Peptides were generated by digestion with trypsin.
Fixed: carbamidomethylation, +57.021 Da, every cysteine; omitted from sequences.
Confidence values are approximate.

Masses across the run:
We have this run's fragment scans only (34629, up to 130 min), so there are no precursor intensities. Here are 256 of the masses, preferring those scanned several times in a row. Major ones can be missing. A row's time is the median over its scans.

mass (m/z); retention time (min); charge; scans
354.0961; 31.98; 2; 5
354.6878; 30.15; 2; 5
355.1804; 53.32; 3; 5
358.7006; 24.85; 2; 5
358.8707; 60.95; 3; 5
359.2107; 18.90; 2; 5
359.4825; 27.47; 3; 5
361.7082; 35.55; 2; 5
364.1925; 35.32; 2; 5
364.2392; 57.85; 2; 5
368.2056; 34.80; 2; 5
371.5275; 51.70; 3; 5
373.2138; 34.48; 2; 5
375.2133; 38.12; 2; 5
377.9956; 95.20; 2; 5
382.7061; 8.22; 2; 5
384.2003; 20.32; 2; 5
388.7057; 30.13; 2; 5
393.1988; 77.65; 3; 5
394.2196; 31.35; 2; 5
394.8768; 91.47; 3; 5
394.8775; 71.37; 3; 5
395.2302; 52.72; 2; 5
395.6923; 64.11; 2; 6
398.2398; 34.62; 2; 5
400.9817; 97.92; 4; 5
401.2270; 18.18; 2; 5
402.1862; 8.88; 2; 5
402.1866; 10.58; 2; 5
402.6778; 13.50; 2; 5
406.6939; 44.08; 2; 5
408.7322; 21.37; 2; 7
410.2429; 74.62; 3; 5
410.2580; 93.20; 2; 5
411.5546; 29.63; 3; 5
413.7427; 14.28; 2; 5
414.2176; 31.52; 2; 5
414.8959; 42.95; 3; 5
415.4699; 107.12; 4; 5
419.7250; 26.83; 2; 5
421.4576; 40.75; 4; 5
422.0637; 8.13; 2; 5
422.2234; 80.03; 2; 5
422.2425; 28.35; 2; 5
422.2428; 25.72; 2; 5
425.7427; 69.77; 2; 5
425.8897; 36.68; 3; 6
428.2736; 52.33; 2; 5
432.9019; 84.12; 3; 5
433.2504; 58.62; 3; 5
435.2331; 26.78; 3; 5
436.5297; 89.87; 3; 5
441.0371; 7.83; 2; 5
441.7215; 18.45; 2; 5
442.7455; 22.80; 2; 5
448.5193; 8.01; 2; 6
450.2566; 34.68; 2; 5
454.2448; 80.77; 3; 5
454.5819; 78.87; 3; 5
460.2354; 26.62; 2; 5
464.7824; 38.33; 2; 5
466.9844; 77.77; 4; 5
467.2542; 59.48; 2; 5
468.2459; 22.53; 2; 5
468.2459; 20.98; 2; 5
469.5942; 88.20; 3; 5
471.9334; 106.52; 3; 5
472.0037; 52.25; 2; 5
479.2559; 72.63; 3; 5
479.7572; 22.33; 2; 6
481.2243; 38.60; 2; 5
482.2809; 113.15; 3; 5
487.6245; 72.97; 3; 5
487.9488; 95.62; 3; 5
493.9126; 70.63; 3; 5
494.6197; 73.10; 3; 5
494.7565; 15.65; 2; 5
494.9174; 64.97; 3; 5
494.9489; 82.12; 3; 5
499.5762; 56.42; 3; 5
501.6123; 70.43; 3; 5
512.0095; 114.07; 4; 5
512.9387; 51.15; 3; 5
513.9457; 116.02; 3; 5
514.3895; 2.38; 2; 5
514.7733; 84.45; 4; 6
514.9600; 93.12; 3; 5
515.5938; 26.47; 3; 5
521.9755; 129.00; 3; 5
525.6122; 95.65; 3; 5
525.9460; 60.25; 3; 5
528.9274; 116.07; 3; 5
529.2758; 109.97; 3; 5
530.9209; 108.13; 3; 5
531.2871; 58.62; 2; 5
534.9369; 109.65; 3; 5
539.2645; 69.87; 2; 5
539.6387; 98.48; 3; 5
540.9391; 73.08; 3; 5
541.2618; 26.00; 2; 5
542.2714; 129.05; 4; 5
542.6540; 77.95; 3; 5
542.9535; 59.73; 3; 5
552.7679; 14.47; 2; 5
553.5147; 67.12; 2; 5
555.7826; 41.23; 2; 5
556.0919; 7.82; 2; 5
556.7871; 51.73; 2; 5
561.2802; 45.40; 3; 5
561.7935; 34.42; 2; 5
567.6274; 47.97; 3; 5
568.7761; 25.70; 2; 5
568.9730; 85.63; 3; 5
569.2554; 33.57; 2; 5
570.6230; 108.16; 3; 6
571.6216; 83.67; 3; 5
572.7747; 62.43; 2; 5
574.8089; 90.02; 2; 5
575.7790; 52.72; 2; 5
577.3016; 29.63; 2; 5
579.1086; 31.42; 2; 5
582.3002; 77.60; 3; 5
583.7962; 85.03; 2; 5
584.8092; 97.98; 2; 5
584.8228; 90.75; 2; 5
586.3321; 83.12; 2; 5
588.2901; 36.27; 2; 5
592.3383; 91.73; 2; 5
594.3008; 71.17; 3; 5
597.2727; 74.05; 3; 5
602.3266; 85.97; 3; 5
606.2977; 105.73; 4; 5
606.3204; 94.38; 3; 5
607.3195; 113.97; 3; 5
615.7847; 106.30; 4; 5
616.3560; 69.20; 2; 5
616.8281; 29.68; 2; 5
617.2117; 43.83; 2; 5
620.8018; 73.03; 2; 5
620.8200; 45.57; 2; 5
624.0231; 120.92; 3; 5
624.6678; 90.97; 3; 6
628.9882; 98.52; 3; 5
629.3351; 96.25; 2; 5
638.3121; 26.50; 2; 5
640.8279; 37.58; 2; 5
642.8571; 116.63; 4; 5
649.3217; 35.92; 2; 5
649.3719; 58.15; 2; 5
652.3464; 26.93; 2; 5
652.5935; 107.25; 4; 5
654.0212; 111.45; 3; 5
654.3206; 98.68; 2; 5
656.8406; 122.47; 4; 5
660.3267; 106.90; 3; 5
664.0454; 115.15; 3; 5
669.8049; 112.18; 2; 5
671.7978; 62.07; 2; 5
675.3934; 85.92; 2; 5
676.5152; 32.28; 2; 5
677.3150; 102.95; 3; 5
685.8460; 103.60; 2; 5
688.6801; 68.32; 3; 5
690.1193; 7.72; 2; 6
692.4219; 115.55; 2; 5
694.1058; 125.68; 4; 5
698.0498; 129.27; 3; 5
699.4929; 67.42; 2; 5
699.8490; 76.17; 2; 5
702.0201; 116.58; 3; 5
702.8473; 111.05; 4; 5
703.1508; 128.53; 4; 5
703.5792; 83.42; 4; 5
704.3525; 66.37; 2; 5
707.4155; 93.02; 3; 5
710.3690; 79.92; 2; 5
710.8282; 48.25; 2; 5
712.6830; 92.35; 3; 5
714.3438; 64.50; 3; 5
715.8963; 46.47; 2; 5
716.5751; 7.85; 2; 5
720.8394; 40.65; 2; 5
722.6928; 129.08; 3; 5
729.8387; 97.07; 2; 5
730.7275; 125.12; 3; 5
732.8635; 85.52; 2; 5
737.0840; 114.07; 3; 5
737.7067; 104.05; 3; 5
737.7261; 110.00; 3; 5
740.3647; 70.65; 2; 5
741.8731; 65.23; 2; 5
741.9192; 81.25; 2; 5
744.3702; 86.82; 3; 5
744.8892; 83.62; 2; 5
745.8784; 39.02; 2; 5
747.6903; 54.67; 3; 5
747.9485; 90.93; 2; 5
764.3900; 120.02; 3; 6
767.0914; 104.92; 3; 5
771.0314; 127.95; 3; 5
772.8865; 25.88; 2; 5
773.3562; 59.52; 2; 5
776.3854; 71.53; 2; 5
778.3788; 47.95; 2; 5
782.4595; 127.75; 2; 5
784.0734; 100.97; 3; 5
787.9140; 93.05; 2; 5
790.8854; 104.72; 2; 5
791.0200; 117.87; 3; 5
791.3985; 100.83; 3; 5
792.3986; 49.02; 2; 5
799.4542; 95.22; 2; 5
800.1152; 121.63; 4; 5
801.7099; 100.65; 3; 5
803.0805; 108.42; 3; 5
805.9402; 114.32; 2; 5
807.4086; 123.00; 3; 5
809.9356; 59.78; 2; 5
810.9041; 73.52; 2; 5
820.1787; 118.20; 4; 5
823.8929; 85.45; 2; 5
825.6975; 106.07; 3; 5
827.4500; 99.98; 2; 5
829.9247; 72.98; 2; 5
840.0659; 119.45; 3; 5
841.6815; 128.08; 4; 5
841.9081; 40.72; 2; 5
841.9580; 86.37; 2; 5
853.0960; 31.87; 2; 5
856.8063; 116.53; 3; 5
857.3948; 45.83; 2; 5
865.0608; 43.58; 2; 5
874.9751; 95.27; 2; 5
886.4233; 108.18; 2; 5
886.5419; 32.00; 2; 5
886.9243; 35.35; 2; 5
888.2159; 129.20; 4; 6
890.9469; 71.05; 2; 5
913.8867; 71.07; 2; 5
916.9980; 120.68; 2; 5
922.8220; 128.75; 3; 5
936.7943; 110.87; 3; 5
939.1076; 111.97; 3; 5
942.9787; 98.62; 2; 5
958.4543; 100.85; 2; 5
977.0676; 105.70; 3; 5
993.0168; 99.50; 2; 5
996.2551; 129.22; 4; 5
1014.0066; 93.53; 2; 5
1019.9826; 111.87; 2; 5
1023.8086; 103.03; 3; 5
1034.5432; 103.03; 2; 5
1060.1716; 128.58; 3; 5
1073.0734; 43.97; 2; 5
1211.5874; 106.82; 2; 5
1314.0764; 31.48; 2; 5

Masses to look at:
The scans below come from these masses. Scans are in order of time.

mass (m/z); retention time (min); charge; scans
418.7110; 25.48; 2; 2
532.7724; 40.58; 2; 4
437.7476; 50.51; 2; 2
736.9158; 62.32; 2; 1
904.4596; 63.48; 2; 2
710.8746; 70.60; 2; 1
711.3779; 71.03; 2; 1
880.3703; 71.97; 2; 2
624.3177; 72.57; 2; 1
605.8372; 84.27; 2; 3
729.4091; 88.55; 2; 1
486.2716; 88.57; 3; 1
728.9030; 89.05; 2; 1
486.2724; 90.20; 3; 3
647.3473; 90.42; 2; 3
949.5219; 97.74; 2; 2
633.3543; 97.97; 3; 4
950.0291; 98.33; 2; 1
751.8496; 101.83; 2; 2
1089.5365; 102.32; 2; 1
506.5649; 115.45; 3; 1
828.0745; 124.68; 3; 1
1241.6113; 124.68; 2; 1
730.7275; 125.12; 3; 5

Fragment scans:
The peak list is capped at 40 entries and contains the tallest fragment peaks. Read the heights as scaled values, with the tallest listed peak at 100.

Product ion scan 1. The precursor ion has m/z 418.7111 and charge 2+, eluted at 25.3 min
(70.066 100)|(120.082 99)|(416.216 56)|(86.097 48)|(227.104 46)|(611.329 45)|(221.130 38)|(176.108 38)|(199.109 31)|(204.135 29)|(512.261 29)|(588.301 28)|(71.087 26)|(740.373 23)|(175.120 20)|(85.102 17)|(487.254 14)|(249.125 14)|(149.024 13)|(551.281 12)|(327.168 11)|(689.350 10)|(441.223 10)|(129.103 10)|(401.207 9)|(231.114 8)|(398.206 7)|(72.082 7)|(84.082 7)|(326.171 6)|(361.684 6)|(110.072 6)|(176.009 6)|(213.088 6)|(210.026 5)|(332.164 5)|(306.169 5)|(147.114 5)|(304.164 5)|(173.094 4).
Peptide matches: {"FTTAPDGK": 0.99}
Assignments: 70.066 immonium P, 84.082 immonium K-NH3, 120.082 immonium F, 129.103 y1-H2O, 147.114 y1, 173.094 int. TA, 204.135 y2, 213.088 int. PD, 221.130 a2, 231.114 b2-H2O, 249.125 b2, 332.164 b3-H2O, 398.206 y4-H2O, 416.216 y4, 487.254 y5, 588.301 y6, 689.350 y7

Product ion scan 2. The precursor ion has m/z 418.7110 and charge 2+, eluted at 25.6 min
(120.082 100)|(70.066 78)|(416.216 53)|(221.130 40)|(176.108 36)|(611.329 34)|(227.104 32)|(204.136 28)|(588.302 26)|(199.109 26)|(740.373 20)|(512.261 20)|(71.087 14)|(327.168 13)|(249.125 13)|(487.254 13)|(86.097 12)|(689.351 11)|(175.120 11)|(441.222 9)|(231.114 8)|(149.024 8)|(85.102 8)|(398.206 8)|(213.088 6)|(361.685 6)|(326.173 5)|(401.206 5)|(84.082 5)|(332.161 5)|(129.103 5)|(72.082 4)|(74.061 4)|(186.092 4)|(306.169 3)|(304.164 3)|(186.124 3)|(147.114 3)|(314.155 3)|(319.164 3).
Same precursor as scan 1 and at about the same time. The peaks in common include scan 1's b2, y1, y2, y4, y5, y6 and y7.
Peptide matches: {"FTTAPDGK": 0.99}
Assignments: 70.066 immonium P, 74.061 immonium T, 84.082 immonium K-NH3, 120.082 immonium F, 129.103 y1-H2O, 147.114 y1, 186.124 y2-H2O, 204.136 y2, 213.088 int. PD, 221.130 a2, 231.114 b2-H2O, 249.125 b2, 319.164 y3, 332.161 b3-H2O, 398.206 y4-H2O, 416.216 y4, 487.254 y5, 588.302 y6, 689.351 y7

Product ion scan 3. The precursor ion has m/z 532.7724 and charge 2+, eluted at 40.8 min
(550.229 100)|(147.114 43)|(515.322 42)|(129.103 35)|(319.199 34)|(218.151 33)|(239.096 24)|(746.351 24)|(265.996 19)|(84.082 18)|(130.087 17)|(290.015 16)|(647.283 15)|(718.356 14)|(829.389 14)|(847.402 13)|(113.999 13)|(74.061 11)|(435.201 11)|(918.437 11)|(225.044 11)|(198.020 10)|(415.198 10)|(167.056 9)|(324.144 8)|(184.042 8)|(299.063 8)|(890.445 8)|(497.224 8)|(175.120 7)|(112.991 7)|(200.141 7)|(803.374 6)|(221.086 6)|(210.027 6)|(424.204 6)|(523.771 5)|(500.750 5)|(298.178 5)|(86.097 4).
Peptide matches: {"RYDDPVTAK": 0.99}
Assignments: 74.061 immonium T, 84.082 immonium K-NH3, 129.103 y1-H2O, 130.087 y1-NH3, 147.114 y1, 200.141 y2-H2O, 218.151 y2, 298.178 int. PVT, 319.199 y3, 324.144 b5++, 415.198 b7-H2O++, 424.204 b7++, 435.201 b3, 515.322 y5, 523.771 precursor-H2O++, 550.229 b4, 647.283 b5, 718.356 a6, 746.351 b6, 829.389 b7-H2O, 847.402 b7, 890.445 a8, 918.437 b8

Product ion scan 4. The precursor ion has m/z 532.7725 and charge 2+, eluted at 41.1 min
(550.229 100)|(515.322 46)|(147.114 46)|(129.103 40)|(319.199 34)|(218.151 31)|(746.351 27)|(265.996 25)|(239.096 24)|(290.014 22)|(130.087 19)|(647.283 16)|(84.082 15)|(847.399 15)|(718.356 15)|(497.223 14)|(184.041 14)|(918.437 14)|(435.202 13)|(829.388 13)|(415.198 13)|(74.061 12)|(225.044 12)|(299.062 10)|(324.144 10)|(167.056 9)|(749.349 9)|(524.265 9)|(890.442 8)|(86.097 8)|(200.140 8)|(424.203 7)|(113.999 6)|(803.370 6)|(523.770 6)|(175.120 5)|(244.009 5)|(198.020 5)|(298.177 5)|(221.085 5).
The same precursor as scan 3 and at about the same time. Shared peaks include scan 3's b6, b7, b7++, b8, y1, y2, y3 and y5.
Peptide matches: {"RYDDPVTAK": 0.99}
Assignments: 74.061 immonium T, 84.082 immonium K-NH3, 129.103 y1-H2O, 130.087 y1-NH3, 147.114 y1, 200.140 y2-H2O, 218.151 y2, 298.177 int. PVT, 319.199 y3, 324.144 b5++, 415.198 b7-H2O++, 424.203 b7++, 435.202 b3, 515.322 y5, 523.770 precursor-H2O++, 524.265 precursor-NH3++, 550.229 b4, 647.283 b5, 718.356 a6, 746.351 b6, 829.388 b7-H2O, 847.399 b7, 890.442 a8, 918.437 b8

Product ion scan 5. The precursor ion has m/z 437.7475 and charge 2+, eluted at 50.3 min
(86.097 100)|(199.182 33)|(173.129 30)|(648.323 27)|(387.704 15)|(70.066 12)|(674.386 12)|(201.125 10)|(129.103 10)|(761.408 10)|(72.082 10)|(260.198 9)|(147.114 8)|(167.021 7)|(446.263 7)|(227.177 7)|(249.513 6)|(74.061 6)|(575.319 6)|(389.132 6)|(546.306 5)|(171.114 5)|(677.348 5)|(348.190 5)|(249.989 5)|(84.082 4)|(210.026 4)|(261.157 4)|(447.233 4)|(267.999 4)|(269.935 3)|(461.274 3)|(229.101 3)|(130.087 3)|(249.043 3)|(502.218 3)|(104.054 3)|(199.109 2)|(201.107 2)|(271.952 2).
Peptide matches: {"ILSDGELK": 0.99}
Assignments: 84.082 immonium K-NH3, 86.097 immonium L/I, 129.103 y1-H2O, 130.087 y1-NH3, 147.114 y1, 173.129 int. LS-CO, 199.182 a2, 201.125 int. LS, 227.177 b2, 260.198 y2, 389.132 int. SDGE, 446.263 y4, 648.323 y6, 761.408 y7

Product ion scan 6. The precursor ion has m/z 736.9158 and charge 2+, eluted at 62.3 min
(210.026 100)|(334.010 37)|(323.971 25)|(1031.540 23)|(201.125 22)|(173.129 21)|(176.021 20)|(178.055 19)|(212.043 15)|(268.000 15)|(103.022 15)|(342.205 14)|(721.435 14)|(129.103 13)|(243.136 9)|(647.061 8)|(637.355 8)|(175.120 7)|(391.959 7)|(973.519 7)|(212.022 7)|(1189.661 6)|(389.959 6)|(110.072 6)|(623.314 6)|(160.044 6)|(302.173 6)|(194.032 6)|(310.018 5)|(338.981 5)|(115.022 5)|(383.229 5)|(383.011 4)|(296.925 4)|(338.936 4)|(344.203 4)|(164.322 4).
Peptide matches: {"TVTVVDHPLVQHK": 0.85}
Assignments: 110.072 immonium H, 129.103 y1-H2O, 173.129 a2, 201.125 b2, 302.173 b3, 383.229 b4-H2O, 721.435 y6, 973.519 y8, 1189.661 b11

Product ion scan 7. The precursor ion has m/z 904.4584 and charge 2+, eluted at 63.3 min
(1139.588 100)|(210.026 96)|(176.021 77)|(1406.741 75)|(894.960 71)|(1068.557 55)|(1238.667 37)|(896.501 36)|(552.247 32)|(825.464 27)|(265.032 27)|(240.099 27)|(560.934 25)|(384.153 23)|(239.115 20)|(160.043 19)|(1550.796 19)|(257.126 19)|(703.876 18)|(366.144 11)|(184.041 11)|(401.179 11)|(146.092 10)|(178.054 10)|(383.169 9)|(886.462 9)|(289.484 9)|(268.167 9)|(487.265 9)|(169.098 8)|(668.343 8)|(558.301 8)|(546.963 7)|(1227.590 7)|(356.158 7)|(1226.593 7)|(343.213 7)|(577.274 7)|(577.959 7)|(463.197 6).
Peptide matches: {"QQGSPAVAGDAGPLAGSAPR with an M+1 precursor": 0.99}
Assignments: 169.098 int. PA, 239.115 b2-H2O, 240.099 b2-NH3, 257.126 b2, 268.167 int. PAV, 343.213 y3, 383.169 b4-H2O, 384.153 b4-NH3, 401.179 b4, 487.265 y5, 552.247 b6-NH3, 558.301 y6, 668.343 b7, 703.876 y16++, 825.464 y9, 894.960 precursor-H2O++, 896.501 y10, 1068.557 y12, 1139.588 y13, 1238.667 y14, 1406.741 y16, 1550.796 y18

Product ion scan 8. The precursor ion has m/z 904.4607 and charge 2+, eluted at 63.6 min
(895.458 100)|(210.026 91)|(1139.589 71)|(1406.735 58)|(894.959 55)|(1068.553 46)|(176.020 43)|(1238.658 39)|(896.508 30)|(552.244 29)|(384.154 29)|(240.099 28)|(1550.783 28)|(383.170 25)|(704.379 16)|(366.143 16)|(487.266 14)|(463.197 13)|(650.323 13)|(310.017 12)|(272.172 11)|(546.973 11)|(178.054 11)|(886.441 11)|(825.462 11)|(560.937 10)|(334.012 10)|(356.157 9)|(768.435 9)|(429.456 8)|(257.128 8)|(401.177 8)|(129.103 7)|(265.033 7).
Peptide matches: {"QQGSPAVAGDAGPLAGSAPR with an M+1 precursor": 0.99}
Assignments: 240.099 b2-NH3, 257.128 b2, 272.172 y2, 383.170 b4-H2O, 384.154 b4-NH3, 401.177 b4, 487.266 y5, 552.244 b6-NH3, 650.323 b7-H2O, 768.435 y8, 825.462 y9, 894.959 precursor-H2O++, 895.458 precursor-NH3++, 896.508 y10, 1068.553 y12, 1139.589 y13, 1238.658 y14, 1406.735 y16, 1550.783 y18

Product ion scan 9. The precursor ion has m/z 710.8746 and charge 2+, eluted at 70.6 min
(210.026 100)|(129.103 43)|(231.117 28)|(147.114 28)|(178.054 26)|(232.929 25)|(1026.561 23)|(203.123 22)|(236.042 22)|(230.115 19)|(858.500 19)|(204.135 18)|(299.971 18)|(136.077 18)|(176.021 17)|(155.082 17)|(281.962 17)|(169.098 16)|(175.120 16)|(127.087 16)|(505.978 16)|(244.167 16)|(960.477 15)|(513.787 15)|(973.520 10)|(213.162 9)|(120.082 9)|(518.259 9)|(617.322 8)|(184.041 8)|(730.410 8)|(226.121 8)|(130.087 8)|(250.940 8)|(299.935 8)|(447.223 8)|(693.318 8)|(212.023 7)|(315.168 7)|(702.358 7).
Peptide matches: {"AGTAFDKIVADQGK": 0.99}
Assignments: 120.082 immonium F, 129.103 y1-H2O, 130.087 y1-NH3, 147.114 y1, 204.135 y2, 230.115 b3, 315.168 y3-NH3, 447.223 y4, 518.259 y5, 617.322 y6, 702.358 precursor-NH3++, 730.410 y7, 858.500 y8, 973.520 y9

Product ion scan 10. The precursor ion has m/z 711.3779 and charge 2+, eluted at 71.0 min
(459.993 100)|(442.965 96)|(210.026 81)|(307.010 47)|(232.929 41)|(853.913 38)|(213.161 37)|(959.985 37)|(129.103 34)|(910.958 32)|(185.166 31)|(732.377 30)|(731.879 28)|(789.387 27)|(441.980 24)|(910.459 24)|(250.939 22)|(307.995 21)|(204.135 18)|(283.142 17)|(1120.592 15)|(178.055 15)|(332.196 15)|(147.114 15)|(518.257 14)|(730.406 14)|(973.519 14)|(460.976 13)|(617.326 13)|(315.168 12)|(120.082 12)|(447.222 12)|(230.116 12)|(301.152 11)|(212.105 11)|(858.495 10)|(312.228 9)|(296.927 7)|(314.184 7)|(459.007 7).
Peptide matches: {"AGTAFDKIVADQGK with an M+1 precursor": 0.99}
Assignments: 120.082 immonium F, 129.103 y1-H2O, 147.114 y1, 204.135 y2, 212.105 b3-H2O, 230.116 b3, 283.142 b4-H2O, 301.152 b4, 314.184 y3-H2O, 315.168 y3-NH3, 332.196 y3, 447.222 y4, 518.257 y5, 617.326 y6, 730.406 y7, 858.495 y8, 973.519 y9, 1120.592 y10

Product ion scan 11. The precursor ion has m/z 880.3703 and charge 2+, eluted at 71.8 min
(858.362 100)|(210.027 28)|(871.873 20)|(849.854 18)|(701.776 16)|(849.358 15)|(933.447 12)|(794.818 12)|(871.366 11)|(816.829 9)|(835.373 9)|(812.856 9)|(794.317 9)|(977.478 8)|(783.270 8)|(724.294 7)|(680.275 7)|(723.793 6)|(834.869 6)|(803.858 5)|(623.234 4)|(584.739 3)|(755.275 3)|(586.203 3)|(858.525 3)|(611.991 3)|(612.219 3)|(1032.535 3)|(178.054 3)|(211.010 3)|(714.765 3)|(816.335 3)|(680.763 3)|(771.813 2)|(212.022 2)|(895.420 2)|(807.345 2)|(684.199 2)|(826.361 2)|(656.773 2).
Peptide matches: no confident match

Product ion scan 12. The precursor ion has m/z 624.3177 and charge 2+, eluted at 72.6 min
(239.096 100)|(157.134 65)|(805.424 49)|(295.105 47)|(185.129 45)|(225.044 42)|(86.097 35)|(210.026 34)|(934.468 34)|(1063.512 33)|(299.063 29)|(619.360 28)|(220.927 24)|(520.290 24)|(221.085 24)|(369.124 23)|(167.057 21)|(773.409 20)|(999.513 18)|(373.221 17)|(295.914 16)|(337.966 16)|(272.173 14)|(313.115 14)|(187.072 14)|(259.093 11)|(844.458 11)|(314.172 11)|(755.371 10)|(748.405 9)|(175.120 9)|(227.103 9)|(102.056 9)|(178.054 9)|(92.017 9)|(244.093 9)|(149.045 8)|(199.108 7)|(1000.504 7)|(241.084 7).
Peptide matches: {"ALEEGELFSPR": 0.99}
Assignments: 86.097 immonium L/I, 102.056 immonium E, 157.134 a2, 175.120 y1, 185.129 b2, 272.173 y2, 314.172 b3, 619.360 y5, 748.405 y6, 805.424 y7, 934.468 y8, 1063.512 y9

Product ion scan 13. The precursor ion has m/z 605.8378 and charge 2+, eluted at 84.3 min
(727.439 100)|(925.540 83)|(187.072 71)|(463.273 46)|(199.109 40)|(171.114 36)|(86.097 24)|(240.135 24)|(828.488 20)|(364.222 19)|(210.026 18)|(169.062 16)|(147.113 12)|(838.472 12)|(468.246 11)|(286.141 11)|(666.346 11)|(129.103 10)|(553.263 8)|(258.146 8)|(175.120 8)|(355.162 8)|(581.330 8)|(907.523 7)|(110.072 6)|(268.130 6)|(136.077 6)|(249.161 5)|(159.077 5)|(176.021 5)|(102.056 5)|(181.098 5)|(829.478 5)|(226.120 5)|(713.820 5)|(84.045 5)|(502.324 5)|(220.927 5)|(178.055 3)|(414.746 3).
Peptide matches: {"EGVPTPQEILK": 0.99}
Assignments: 84.045 immonium E-H2O, 86.097 immonium L/I, 102.056 a1, 129.103 y1-H2O, 147.113 y1, 159.077 a2, 169.062 b2-H2O, 171.114 int. PT-CO, 181.098 int. PT-H2O, 187.072 b2, 199.109 int. PT, 226.120 int. PQ, 258.146 a3, 268.130 b3-H2O, 286.141 b3, 355.162 int. PQE, 364.222 y6++, 414.746 y7++, 463.273 y8++, 468.246 int. PQEI, 502.324 y4, 553.263 int. PTPQE, 581.330 int. PQEIL, 666.346 int. PTPQEI, 727.439 y6, 828.488 y7, 907.523 y8-H2O, 925.540 y8

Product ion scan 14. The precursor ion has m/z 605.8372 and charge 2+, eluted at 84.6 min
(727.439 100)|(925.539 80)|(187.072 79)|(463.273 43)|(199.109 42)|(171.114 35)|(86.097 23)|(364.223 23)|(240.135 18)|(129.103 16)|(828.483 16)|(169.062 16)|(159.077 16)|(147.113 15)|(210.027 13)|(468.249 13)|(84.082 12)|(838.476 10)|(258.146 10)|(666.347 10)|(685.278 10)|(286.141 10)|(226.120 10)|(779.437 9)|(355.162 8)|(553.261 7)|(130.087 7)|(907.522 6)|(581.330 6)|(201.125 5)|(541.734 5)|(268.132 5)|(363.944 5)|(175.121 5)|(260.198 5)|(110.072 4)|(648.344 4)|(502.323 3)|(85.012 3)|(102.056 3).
The same precursor as scan 13 and at about the same time. The peaks in common include scan 13's b3, y1, y4, y6, y6++, y7, y8 and y8++.
Peptide matches: {"EGVPTPQEILK": 0.99}
Assignments: 84.082 immonium K-NH3, 86.097 immonium L/I, 102.056 a1, 129.103 y1-H2O, 130.087 y1-NH3, 147.113 y1, 159.077 a2, 169.062 b2-H2O, 171.114 int. PT-CO, 187.072 b2, 199.109 int. PT, 226.120 int. PQ, 258.146 a3, 260.198 y2, 268.132 b3-H2O, 286.141 b3, 355.162 int. PQE, 364.223 y6++, 463.273 y8++, 468.249 int. PQEI, 502.323 y4, 553.261 int. PTPQE, 581.330 int. PQEIL, 666.347 int. PTPQEI, 727.439 y6, 828.483 y7, 907.522 y8-H2O, 925.539 y8

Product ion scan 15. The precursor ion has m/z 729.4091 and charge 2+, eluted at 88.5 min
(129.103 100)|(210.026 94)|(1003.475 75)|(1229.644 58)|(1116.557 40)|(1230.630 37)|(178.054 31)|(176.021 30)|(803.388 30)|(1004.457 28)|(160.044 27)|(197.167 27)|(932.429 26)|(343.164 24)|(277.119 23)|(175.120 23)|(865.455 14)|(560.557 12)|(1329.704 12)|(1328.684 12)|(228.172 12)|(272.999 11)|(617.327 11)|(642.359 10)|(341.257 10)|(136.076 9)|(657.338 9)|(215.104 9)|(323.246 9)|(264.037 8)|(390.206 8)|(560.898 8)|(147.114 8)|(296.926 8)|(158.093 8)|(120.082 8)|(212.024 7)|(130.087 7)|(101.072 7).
Peptide matches: {"KVLLAEADELAER with an M+1 precursor": 0.99}
Assignments: 158.093 y1-NH3, 175.120 y1, 228.172 b2, 323.246 b3-H2O, 341.257 b3, 617.327 y5, 803.388 y7, 932.429 y8, 1003.475 y9, 1116.557 y10, 1229.644 y11

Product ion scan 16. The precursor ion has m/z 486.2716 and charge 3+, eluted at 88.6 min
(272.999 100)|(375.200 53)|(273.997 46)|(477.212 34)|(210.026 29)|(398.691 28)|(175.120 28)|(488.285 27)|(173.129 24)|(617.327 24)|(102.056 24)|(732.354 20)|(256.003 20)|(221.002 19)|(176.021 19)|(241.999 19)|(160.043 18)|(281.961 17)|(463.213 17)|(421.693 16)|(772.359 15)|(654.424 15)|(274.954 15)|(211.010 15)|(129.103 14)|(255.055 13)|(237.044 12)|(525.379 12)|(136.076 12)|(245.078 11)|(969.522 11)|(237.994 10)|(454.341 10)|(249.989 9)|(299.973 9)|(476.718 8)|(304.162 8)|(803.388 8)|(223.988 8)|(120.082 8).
Peptide matches: {"KVLLAEADELAER": 0.99}
Assignments: 102.056 immonium E, 175.120 y1, 304.162 y2, 375.200 y3, 454.341 b4, 488.285 y4, 525.379 b5, 617.327 y5, 654.424 b6, 732.354 y6, 803.388 y7, 969.522 b9

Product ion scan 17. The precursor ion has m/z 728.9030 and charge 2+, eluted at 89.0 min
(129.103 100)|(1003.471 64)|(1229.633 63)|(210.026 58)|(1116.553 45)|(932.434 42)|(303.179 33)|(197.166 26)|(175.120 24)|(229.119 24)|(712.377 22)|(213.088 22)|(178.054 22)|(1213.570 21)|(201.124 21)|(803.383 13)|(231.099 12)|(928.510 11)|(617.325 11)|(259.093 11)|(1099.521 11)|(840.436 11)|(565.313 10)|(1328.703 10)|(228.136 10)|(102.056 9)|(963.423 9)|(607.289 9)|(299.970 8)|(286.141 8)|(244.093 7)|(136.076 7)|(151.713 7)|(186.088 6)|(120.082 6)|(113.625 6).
The same neutral mass as scan 16, in a different charge state and at about the same time. Shared peaks include that scan's y1, y5 and y7.
Peptide matches: {"KVLLAEADELAER": 0.99}
Assignments: 102.056 immonium E, 175.120 y1, 617.325 y5, 803.383 y7, 932.434 y8, 1003.471 y9, 1099.521 y10-NH3, 1116.553 y10, 1229.633 y11, 1328.703 y12

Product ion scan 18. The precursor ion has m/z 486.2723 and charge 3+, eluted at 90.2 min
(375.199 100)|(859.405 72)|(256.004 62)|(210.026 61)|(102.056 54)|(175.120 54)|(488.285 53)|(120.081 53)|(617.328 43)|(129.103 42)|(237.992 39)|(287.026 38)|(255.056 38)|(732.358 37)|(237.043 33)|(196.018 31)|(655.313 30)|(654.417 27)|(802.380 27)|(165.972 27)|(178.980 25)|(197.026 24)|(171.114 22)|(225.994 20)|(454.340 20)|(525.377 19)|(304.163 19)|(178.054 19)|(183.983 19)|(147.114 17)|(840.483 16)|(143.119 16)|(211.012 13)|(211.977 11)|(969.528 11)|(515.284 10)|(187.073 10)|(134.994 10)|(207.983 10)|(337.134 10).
Same precursor as scan 16, but 2 min later. Recurring here: that scan's b6, b9, y1, y2, y3, y4, y5 and y6.
Peptide matches: {"KVLLAEADELAER": 0.99}
Assignments: 102.056 immonium E, 175.120 y1, 304.163 y2, 375.199 y3, 454.340 b4, 488.285 y4, 525.377 b5, 617.328 y5, 654.417 b6, 732.358 y6, 840.483 b8, 969.528 b9

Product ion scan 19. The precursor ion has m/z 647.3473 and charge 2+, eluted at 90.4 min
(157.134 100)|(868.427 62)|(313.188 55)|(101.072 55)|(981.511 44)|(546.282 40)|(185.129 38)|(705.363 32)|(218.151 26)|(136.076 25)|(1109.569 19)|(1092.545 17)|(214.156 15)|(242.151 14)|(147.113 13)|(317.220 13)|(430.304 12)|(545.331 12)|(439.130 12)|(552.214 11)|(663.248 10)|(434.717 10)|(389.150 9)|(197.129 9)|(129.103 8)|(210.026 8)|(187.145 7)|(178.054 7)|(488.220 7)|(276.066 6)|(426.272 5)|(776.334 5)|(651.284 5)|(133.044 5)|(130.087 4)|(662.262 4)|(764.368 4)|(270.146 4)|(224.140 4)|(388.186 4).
Peptide matches: {"AIQLYCDLVAK": 0.99}
Assignments: 101.072 immonium Q, 129.103 y1-H2O, 130.087 y1-NH3, 133.044 immonium C(cam), 136.076 immonium Y, 147.113 y1, 157.134 a2, 185.129 b2, 214.156 int. IQ-CO, 218.151 y2, 242.151 int. IQ, 276.066 int. CD, 313.188 b3, 317.220 y3, 389.150 int. CDL, 426.272 b4, 430.304 y4, 434.717 y7++, 439.130 int. YCD, 488.220 int. CDLV, 545.331 y5, 546.282 y9-H2O++, 552.214 int. LYCD, 705.363 y6, 868.427 y7, 981.511 y8, 1092.545 y9-NH3, 1109.569 y9

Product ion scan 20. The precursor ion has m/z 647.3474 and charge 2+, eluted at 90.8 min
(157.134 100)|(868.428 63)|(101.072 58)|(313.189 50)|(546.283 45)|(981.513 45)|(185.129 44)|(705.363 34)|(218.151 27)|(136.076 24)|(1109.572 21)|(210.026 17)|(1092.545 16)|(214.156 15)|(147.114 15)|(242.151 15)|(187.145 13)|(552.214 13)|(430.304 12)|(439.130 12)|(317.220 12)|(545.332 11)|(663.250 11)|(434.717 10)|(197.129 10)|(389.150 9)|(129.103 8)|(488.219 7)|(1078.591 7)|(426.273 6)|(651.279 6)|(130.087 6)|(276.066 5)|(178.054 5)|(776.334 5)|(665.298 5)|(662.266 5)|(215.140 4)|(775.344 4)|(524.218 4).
Same precursor as scan 19 and at about the same time. The peaks in common include that scan's y3, y4, y5, y6, y7, y7++, y8 and y9.
Peptide matches: {"AIQLYCDLVAK": 0.99}
Assignments: 101.072 immonium Q, 129.103 y1-H2O, 130.087 y1-NH3, 136.076 immonium Y, 147.114 y1, 157.134 a2, 185.129 b2, 214.156 int. IQ-CO, 218.151 y2, 242.151 int. IQ, 276.066 int. CD, 313.189 b3, 317.220 y3, 389.150 int. CDL, 426.273 b4, 430.304 y4, 434.717 y7++, 439.130 int. YCD, 488.219 int. CDLV, 545.332 y5, 546.283 y9-H2O++, 552.214 int. LYCD, 705.363 y6, 868.428 y7, 981.513 y8, 1092.545 y9-NH3, 1109.572 y9

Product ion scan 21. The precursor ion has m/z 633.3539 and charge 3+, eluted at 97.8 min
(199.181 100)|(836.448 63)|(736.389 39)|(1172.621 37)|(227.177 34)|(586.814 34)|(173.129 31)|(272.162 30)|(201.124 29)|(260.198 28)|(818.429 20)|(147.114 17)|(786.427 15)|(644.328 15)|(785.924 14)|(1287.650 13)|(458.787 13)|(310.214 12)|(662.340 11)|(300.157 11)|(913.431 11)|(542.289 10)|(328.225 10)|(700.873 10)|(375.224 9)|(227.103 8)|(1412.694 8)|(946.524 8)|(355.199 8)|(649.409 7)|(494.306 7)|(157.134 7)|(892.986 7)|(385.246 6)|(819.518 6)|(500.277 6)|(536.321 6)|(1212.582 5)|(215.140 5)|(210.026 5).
Peptide matches: {"IITVAIDPEKGVTADDLK": 0.99}
Assignments: 147.114 y1, 173.129 int. TV-CO, 199.181 a2, 201.124 int. TV, 215.140 int. IT, 227.103 int. PE, 227.177 b2, 260.198 y2, 272.162 int. TVA, 300.157 int. AID, 310.214 b3-H2O, 328.225 b3, 355.199 int. PEK, 375.224 y3, 385.246 int. ITVA, 586.814 y11++, 644.328 y12++, 662.340 y6, 700.873 y13++, 736.389 y14++, 785.924 y15++, 786.427 y15++ isotope, 818.429 y8, 836.448 y16++, 892.986 y17++, 946.524 y9, 1172.621 y11, 1287.650 y12

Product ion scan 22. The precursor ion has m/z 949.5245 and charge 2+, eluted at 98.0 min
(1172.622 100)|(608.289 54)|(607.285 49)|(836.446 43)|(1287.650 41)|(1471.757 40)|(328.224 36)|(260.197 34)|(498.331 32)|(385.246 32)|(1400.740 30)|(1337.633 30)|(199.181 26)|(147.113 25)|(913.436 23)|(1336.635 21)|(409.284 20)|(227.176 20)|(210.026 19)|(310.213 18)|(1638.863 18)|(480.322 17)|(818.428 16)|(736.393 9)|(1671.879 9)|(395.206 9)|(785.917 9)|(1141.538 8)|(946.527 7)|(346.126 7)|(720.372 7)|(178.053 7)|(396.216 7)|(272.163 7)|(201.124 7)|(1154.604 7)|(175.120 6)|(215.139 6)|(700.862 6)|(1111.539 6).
The same neutral mass as scan 21, at another charge and at about the same time. Recurring here: scan 21's y8, y9, y11, y12, y13++, y14++, y15++ and y16++.
Peptide matches: {"IITVAIDPEKGVTADDLK": 0.99}
Assignments: 147.113 y1, 199.181 a2, 201.124 int. TV, 215.139 int. IT, 227.176 b2, 260.197 y2, 272.163 int. TVA, 310.213 b3-H2O, 328.224 b3, 385.246 int. ITVA, 409.284 b4-H2O, 480.322 b5-H2O, 498.331 b5, 700.862 y13++, 736.393 y14++, 785.917 y15++, 818.428 y8, 836.446 y16++, 946.527 y9, 1154.604 y11-H2O, 1172.622 y11, 1287.650 y12, 1400.740 y13, 1471.757 y14, 1638.863 b16, 1671.879 y16

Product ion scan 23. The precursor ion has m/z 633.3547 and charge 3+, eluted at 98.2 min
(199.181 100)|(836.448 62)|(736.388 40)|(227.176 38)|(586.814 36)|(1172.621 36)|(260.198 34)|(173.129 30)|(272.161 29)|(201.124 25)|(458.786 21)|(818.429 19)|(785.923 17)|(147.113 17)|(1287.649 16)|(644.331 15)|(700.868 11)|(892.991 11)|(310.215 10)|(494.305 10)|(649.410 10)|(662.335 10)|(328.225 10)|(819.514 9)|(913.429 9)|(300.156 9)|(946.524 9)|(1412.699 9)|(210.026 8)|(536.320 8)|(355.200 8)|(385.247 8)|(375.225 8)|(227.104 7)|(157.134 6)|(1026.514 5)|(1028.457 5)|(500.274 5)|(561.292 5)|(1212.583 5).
Same precursor as scan 21 and at about the same time. Recurring here: that scan's y11++, y12, y12++, y13++, y14++, y15++, y16++ and y17++.
Peptide matches: {"IITVAIDPEKGVTADDLK": 0.99}
Assignments: 147.113 y1, 173.129 int. TV-CO, 199.181 a2, 201.124 int. TV, 227.104 int. PE, 227.176 b2, 260.198 y2, 272.161 int. TVA, 300.156 int. AID, 310.215 b3-H2O, 328.225 b3, 355.200 int. PEK, 375.225 y3, 385.247 int. ITVA, 561.292 y5, 586.814 y11++, 644.331 y12++, 662.335 y6, 700.868 y13++, 736.388 y14++, 785.923 y15++, 818.429 y8, 836.448 y16++, 892.991 y17++, 946.524 y9, 1172.621 y11, 1287.649 y12

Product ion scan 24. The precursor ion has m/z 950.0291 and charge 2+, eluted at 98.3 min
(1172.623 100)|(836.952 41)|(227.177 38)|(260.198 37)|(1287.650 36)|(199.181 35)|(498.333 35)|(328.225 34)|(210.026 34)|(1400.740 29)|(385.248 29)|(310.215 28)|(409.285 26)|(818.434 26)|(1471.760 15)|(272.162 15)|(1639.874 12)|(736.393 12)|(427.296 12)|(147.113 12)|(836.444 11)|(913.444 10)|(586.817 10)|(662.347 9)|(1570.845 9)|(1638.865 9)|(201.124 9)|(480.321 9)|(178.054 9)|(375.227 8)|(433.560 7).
Peptide matches: {"IITVAIDPEKGVTADDLK with an M+1 precursor": 0.99}
Assignments: 147.113 y1, 199.181 a2, 201.124 int. TV, 227.177 b2, 260.198 y2, 272.162 int. TVA, 310.215 b3-H2O, 328.225 b3, 375.227 y3, 385.248 int. ITVA, 409.285 b4-H2O, 427.296 b4, 480.321 b5-H2O, 498.333 b5, 586.817 y11++, 662.347 y6, 736.393 y14++, 818.434 y8, 836.444 y16++, 836.952 y16++ isotope, 1172.623 y11, 1287.650 y12, 1400.740 y13, 1471.760 y14, 1570.845 y15, 1638.865 b16, 1639.874 b16 isotope

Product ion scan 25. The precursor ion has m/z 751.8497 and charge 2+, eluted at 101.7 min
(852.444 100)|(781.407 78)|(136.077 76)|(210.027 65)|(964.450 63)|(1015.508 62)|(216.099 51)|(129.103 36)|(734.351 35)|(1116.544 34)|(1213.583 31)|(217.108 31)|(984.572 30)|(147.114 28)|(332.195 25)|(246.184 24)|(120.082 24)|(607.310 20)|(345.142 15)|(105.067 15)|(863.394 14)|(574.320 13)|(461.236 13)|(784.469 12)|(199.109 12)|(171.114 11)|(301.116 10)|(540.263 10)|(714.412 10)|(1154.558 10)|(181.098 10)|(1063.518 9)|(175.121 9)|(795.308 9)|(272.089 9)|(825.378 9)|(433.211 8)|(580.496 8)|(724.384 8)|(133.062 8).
Peptide matches: {"SSDPTYAGALSFMR": 0.99}
Assignments: 120.082 immonium F, 136.077 immonium Y, 171.114 int. PT-CO, 175.121 y1, 181.098 int. PT-H2O, 199.109 int. PT, 272.089 b3-H2O, 433.211 int. PTYA, 540.263 y4, 607.310 y11++, 724.384 y6, 781.407 y7, 852.444 y8, 1015.508 y9

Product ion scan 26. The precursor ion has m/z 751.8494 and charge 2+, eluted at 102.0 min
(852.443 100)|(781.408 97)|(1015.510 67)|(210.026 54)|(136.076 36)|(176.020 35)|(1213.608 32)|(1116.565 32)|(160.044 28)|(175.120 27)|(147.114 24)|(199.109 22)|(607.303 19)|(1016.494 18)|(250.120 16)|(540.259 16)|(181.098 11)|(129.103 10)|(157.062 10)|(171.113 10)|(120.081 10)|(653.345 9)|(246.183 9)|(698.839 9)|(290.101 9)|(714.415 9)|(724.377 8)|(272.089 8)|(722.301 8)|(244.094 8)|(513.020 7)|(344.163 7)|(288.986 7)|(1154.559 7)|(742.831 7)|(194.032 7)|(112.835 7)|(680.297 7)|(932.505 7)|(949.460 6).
Same precursor as scan 25 and at about the same time. The peaks in common include that scan's y1, y4, y6, y7, y8, y9 and y11++.
Peptide matches: {"SSDPTYAGALSFMR": 0.99}
Assignments: 120.081 immonium F, 136.076 immonium Y, 157.062 b2-H2O, 171.113 int. PT-CO, 175.120 y1, 181.098 int. PT-H2O, 199.109 int. PT, 272.089 b3-H2O, 290.101 b3, 540.259 y4, 607.303 y11++, 653.345 y5, 722.301 b7, 724.377 y6, 781.408 y7, 852.443 y8, 1015.510 y9, 1116.565 y10, 1213.608 y11

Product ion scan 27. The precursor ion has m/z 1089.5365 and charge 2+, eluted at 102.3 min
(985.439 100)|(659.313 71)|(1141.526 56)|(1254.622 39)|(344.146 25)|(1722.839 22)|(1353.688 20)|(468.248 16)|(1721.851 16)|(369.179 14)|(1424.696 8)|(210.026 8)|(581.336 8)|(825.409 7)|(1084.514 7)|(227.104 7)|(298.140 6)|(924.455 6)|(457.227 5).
Peptide matches: {"AVADLPEGAVIGVPNDPSNEGR with an M+1 precursor": 0.90}
Assignments: 227.104 int. PE, 457.227 y4-H2O, 659.313 y6, 985.439 y9, 1084.514 y10, 1141.526 y11, 1254.622 y12, 1353.688 y13, 1424.696 y14

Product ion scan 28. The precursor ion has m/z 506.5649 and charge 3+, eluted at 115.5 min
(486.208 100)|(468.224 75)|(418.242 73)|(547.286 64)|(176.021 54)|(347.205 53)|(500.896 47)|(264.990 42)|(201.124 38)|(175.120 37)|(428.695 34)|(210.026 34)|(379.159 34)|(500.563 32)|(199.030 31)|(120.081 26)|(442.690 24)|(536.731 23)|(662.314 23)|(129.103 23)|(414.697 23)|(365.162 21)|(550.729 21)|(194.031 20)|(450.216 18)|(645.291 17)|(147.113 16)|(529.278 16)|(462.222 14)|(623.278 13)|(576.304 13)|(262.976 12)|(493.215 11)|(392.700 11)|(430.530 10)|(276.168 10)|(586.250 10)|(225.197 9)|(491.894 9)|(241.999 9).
Peptide matches: unassigned

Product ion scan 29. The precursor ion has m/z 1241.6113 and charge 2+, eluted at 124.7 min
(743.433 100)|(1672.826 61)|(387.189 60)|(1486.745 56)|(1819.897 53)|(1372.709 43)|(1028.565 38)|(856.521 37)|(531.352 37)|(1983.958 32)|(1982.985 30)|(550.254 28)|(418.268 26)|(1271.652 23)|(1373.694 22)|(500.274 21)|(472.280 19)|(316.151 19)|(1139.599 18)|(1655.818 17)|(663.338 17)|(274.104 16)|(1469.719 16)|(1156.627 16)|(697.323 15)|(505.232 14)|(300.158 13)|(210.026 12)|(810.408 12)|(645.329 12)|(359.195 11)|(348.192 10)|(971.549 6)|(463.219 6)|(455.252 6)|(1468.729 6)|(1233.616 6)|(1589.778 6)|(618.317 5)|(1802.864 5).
Peptide matches: {"LSDALYFWNTDQGDLPDLGTLK": 0.99}
Assignments: 274.104 int. SDA, 300.158 int. DAL, 316.151 b3, 348.192 int. ALY, 359.195 a4, 387.189 b4, 418.268 y4, 463.219 int. DALY, 472.280 a5, 500.274 b5, 531.352 y5, 645.329 b6-H2O, 663.338 b6, 743.433 y7, 810.408 b7, 856.521 y8, 971.549 y9, 1028.565 y10, 1139.599 y11-NH3, 1156.627 y11, 1271.652 y12, 1372.709 y13, 1468.729 y14-H2O, 1469.719 y14-NH3, 1486.745 y14, 1672.826 y15, 1802.864 y16-NH3, 1819.897 y16

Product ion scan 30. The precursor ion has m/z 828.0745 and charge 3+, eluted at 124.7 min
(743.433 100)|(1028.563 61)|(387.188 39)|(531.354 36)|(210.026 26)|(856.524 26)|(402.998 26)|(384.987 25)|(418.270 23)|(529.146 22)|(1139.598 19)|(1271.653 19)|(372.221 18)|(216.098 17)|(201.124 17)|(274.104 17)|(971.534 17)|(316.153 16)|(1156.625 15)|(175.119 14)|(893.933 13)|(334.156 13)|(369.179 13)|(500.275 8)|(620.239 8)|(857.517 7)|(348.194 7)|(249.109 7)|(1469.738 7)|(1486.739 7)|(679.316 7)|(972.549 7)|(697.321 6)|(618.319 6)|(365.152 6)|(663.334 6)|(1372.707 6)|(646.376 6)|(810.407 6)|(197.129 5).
Same neutral mass as scan 29, at another charge and at about the same time. Recurring here: scan 29's y7, y8, y9, y10, y11, y12, y13 and y14.
Peptide matches: {"LSDALYFWNTDQGDLPDLGTLK": 0.99}
Assignments: 201.124 b2, 216.098 int. NT, 274.104 int. SDA, 316.153 b3, 334.156 int. FW, 348.194 int. ALY, 369.179 b4-H2O, 372.221 y7++, 387.188 b4, 418.270 y4, 500.275 b5, 531.354 y5, 646.376 y6, 663.334 b6, 743.433 y7, 810.407 b7, 856.524 y8, 971.534 y9, 1028.563 y10, 1139.598 y11-NH3, 1156.625 y11, 1271.653 y12, 1372.707 y13, 1469.738 y14-NH3, 1486.739 y14

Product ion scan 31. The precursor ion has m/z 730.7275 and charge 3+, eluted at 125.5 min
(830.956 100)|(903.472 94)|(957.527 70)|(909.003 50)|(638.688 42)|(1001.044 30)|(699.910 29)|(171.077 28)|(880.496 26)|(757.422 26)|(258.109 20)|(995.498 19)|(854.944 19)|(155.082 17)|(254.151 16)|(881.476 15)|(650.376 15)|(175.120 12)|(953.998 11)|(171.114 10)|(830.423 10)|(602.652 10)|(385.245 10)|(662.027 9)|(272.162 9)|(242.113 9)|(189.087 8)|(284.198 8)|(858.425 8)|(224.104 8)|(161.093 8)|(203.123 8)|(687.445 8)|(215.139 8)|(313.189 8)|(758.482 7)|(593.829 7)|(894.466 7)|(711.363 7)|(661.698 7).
Peptide matches: {"STSPGVFDVLAVLGRDESLAR with an M+1 precursor": 0.99}
Assignments: 155.082 int. PG, 161.093 a2, 171.077 b2-H2O, 171.114 int. AV, 175.120 y1, 189.087 b2, 224.104 int. SPG-H2O, 242.113 int. SPG, 254.151 int. PGV, 258.109 b3-H2O, 272.162 int. SLA, 284.198 int. VLA, 593.829 y11++, 638.688 y18+++, 650.376 y12++, 699.910 y13++, 757.422 y14++, 830.956 y15++, 880.496 y16++, 903.472 y8, 909.003 y17++, 957.527 y18++, 1001.044 y19++

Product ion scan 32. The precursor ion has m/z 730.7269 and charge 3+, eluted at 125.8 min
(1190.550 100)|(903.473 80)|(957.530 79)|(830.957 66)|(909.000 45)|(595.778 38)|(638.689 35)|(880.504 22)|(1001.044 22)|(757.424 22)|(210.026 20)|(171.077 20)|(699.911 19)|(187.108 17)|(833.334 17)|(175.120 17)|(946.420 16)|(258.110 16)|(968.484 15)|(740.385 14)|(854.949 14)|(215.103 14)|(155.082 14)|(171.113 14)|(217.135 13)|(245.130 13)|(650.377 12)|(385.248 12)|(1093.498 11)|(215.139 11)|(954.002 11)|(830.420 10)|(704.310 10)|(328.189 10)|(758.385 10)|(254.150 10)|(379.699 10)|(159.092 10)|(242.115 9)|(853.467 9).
Peptide matches: {"STSPGVFDVLAVLGRDESLAR with an M+1 precursor": 0.99}
Assignments: 155.082 int. PG, 171.077 b2-H2O, 171.113 int. AV, 175.120 y1, 187.108 int. DV-CO, 215.103 int. DV, 242.115 int. SPG, 254.150 int. PGV, 258.110 b3-H2O, 328.189 int. DVL, 638.689 y18+++, 650.377 y12++, 699.911 y13++, 757.424 y14++, 830.957 y15++, 880.504 y16++, 903.473 y8, 909.000 y17++, 957.530 y18++, 1001.044 y19++

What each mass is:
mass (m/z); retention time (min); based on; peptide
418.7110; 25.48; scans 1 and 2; FTTAPDGK
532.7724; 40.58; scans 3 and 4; RYDDPVTAK
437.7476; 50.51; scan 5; ILSDGELK
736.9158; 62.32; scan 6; TVTVVDHPLVQHK
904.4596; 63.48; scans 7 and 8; QQGSPAVAGDAGPLAGSAPR with an M+1 precursor
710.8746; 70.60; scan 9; AGTAFDKIVADQGK
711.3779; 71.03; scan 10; AGTAFDKIVADQGK with an M+1 precursor
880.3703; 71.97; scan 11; unknown
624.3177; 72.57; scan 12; ALEEGELFSPR
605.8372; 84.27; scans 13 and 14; EGVPTPQEILK
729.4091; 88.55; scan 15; KVLLAEADELAER with an M+1 precursor
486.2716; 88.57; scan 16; KVLLAEADELAER
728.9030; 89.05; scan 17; KVLLAEADELAER
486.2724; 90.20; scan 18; KVLLAEADELAER
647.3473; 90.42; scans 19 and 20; AIQLYCDLVAK
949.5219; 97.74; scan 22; IITVAIDPEKGVTADDLK
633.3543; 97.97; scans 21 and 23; IITVAIDPEKGVTADDLK
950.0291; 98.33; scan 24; IITVAIDPEKGVTADDLK with an M+1 precursor
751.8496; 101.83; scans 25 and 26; SSDPTYAGALSFMR
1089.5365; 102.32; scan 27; AVADLPEGAVIGVPNDPSNEGR with an M+1 precursor
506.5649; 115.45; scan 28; unknown
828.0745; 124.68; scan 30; LSDALYFWNTDQGDLPDLGTLK
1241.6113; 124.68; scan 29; LSDALYFWNTDQGDLPDLGTLK
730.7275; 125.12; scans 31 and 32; STSPGVFDVLAVLGRDESLAR with an M+1 precursor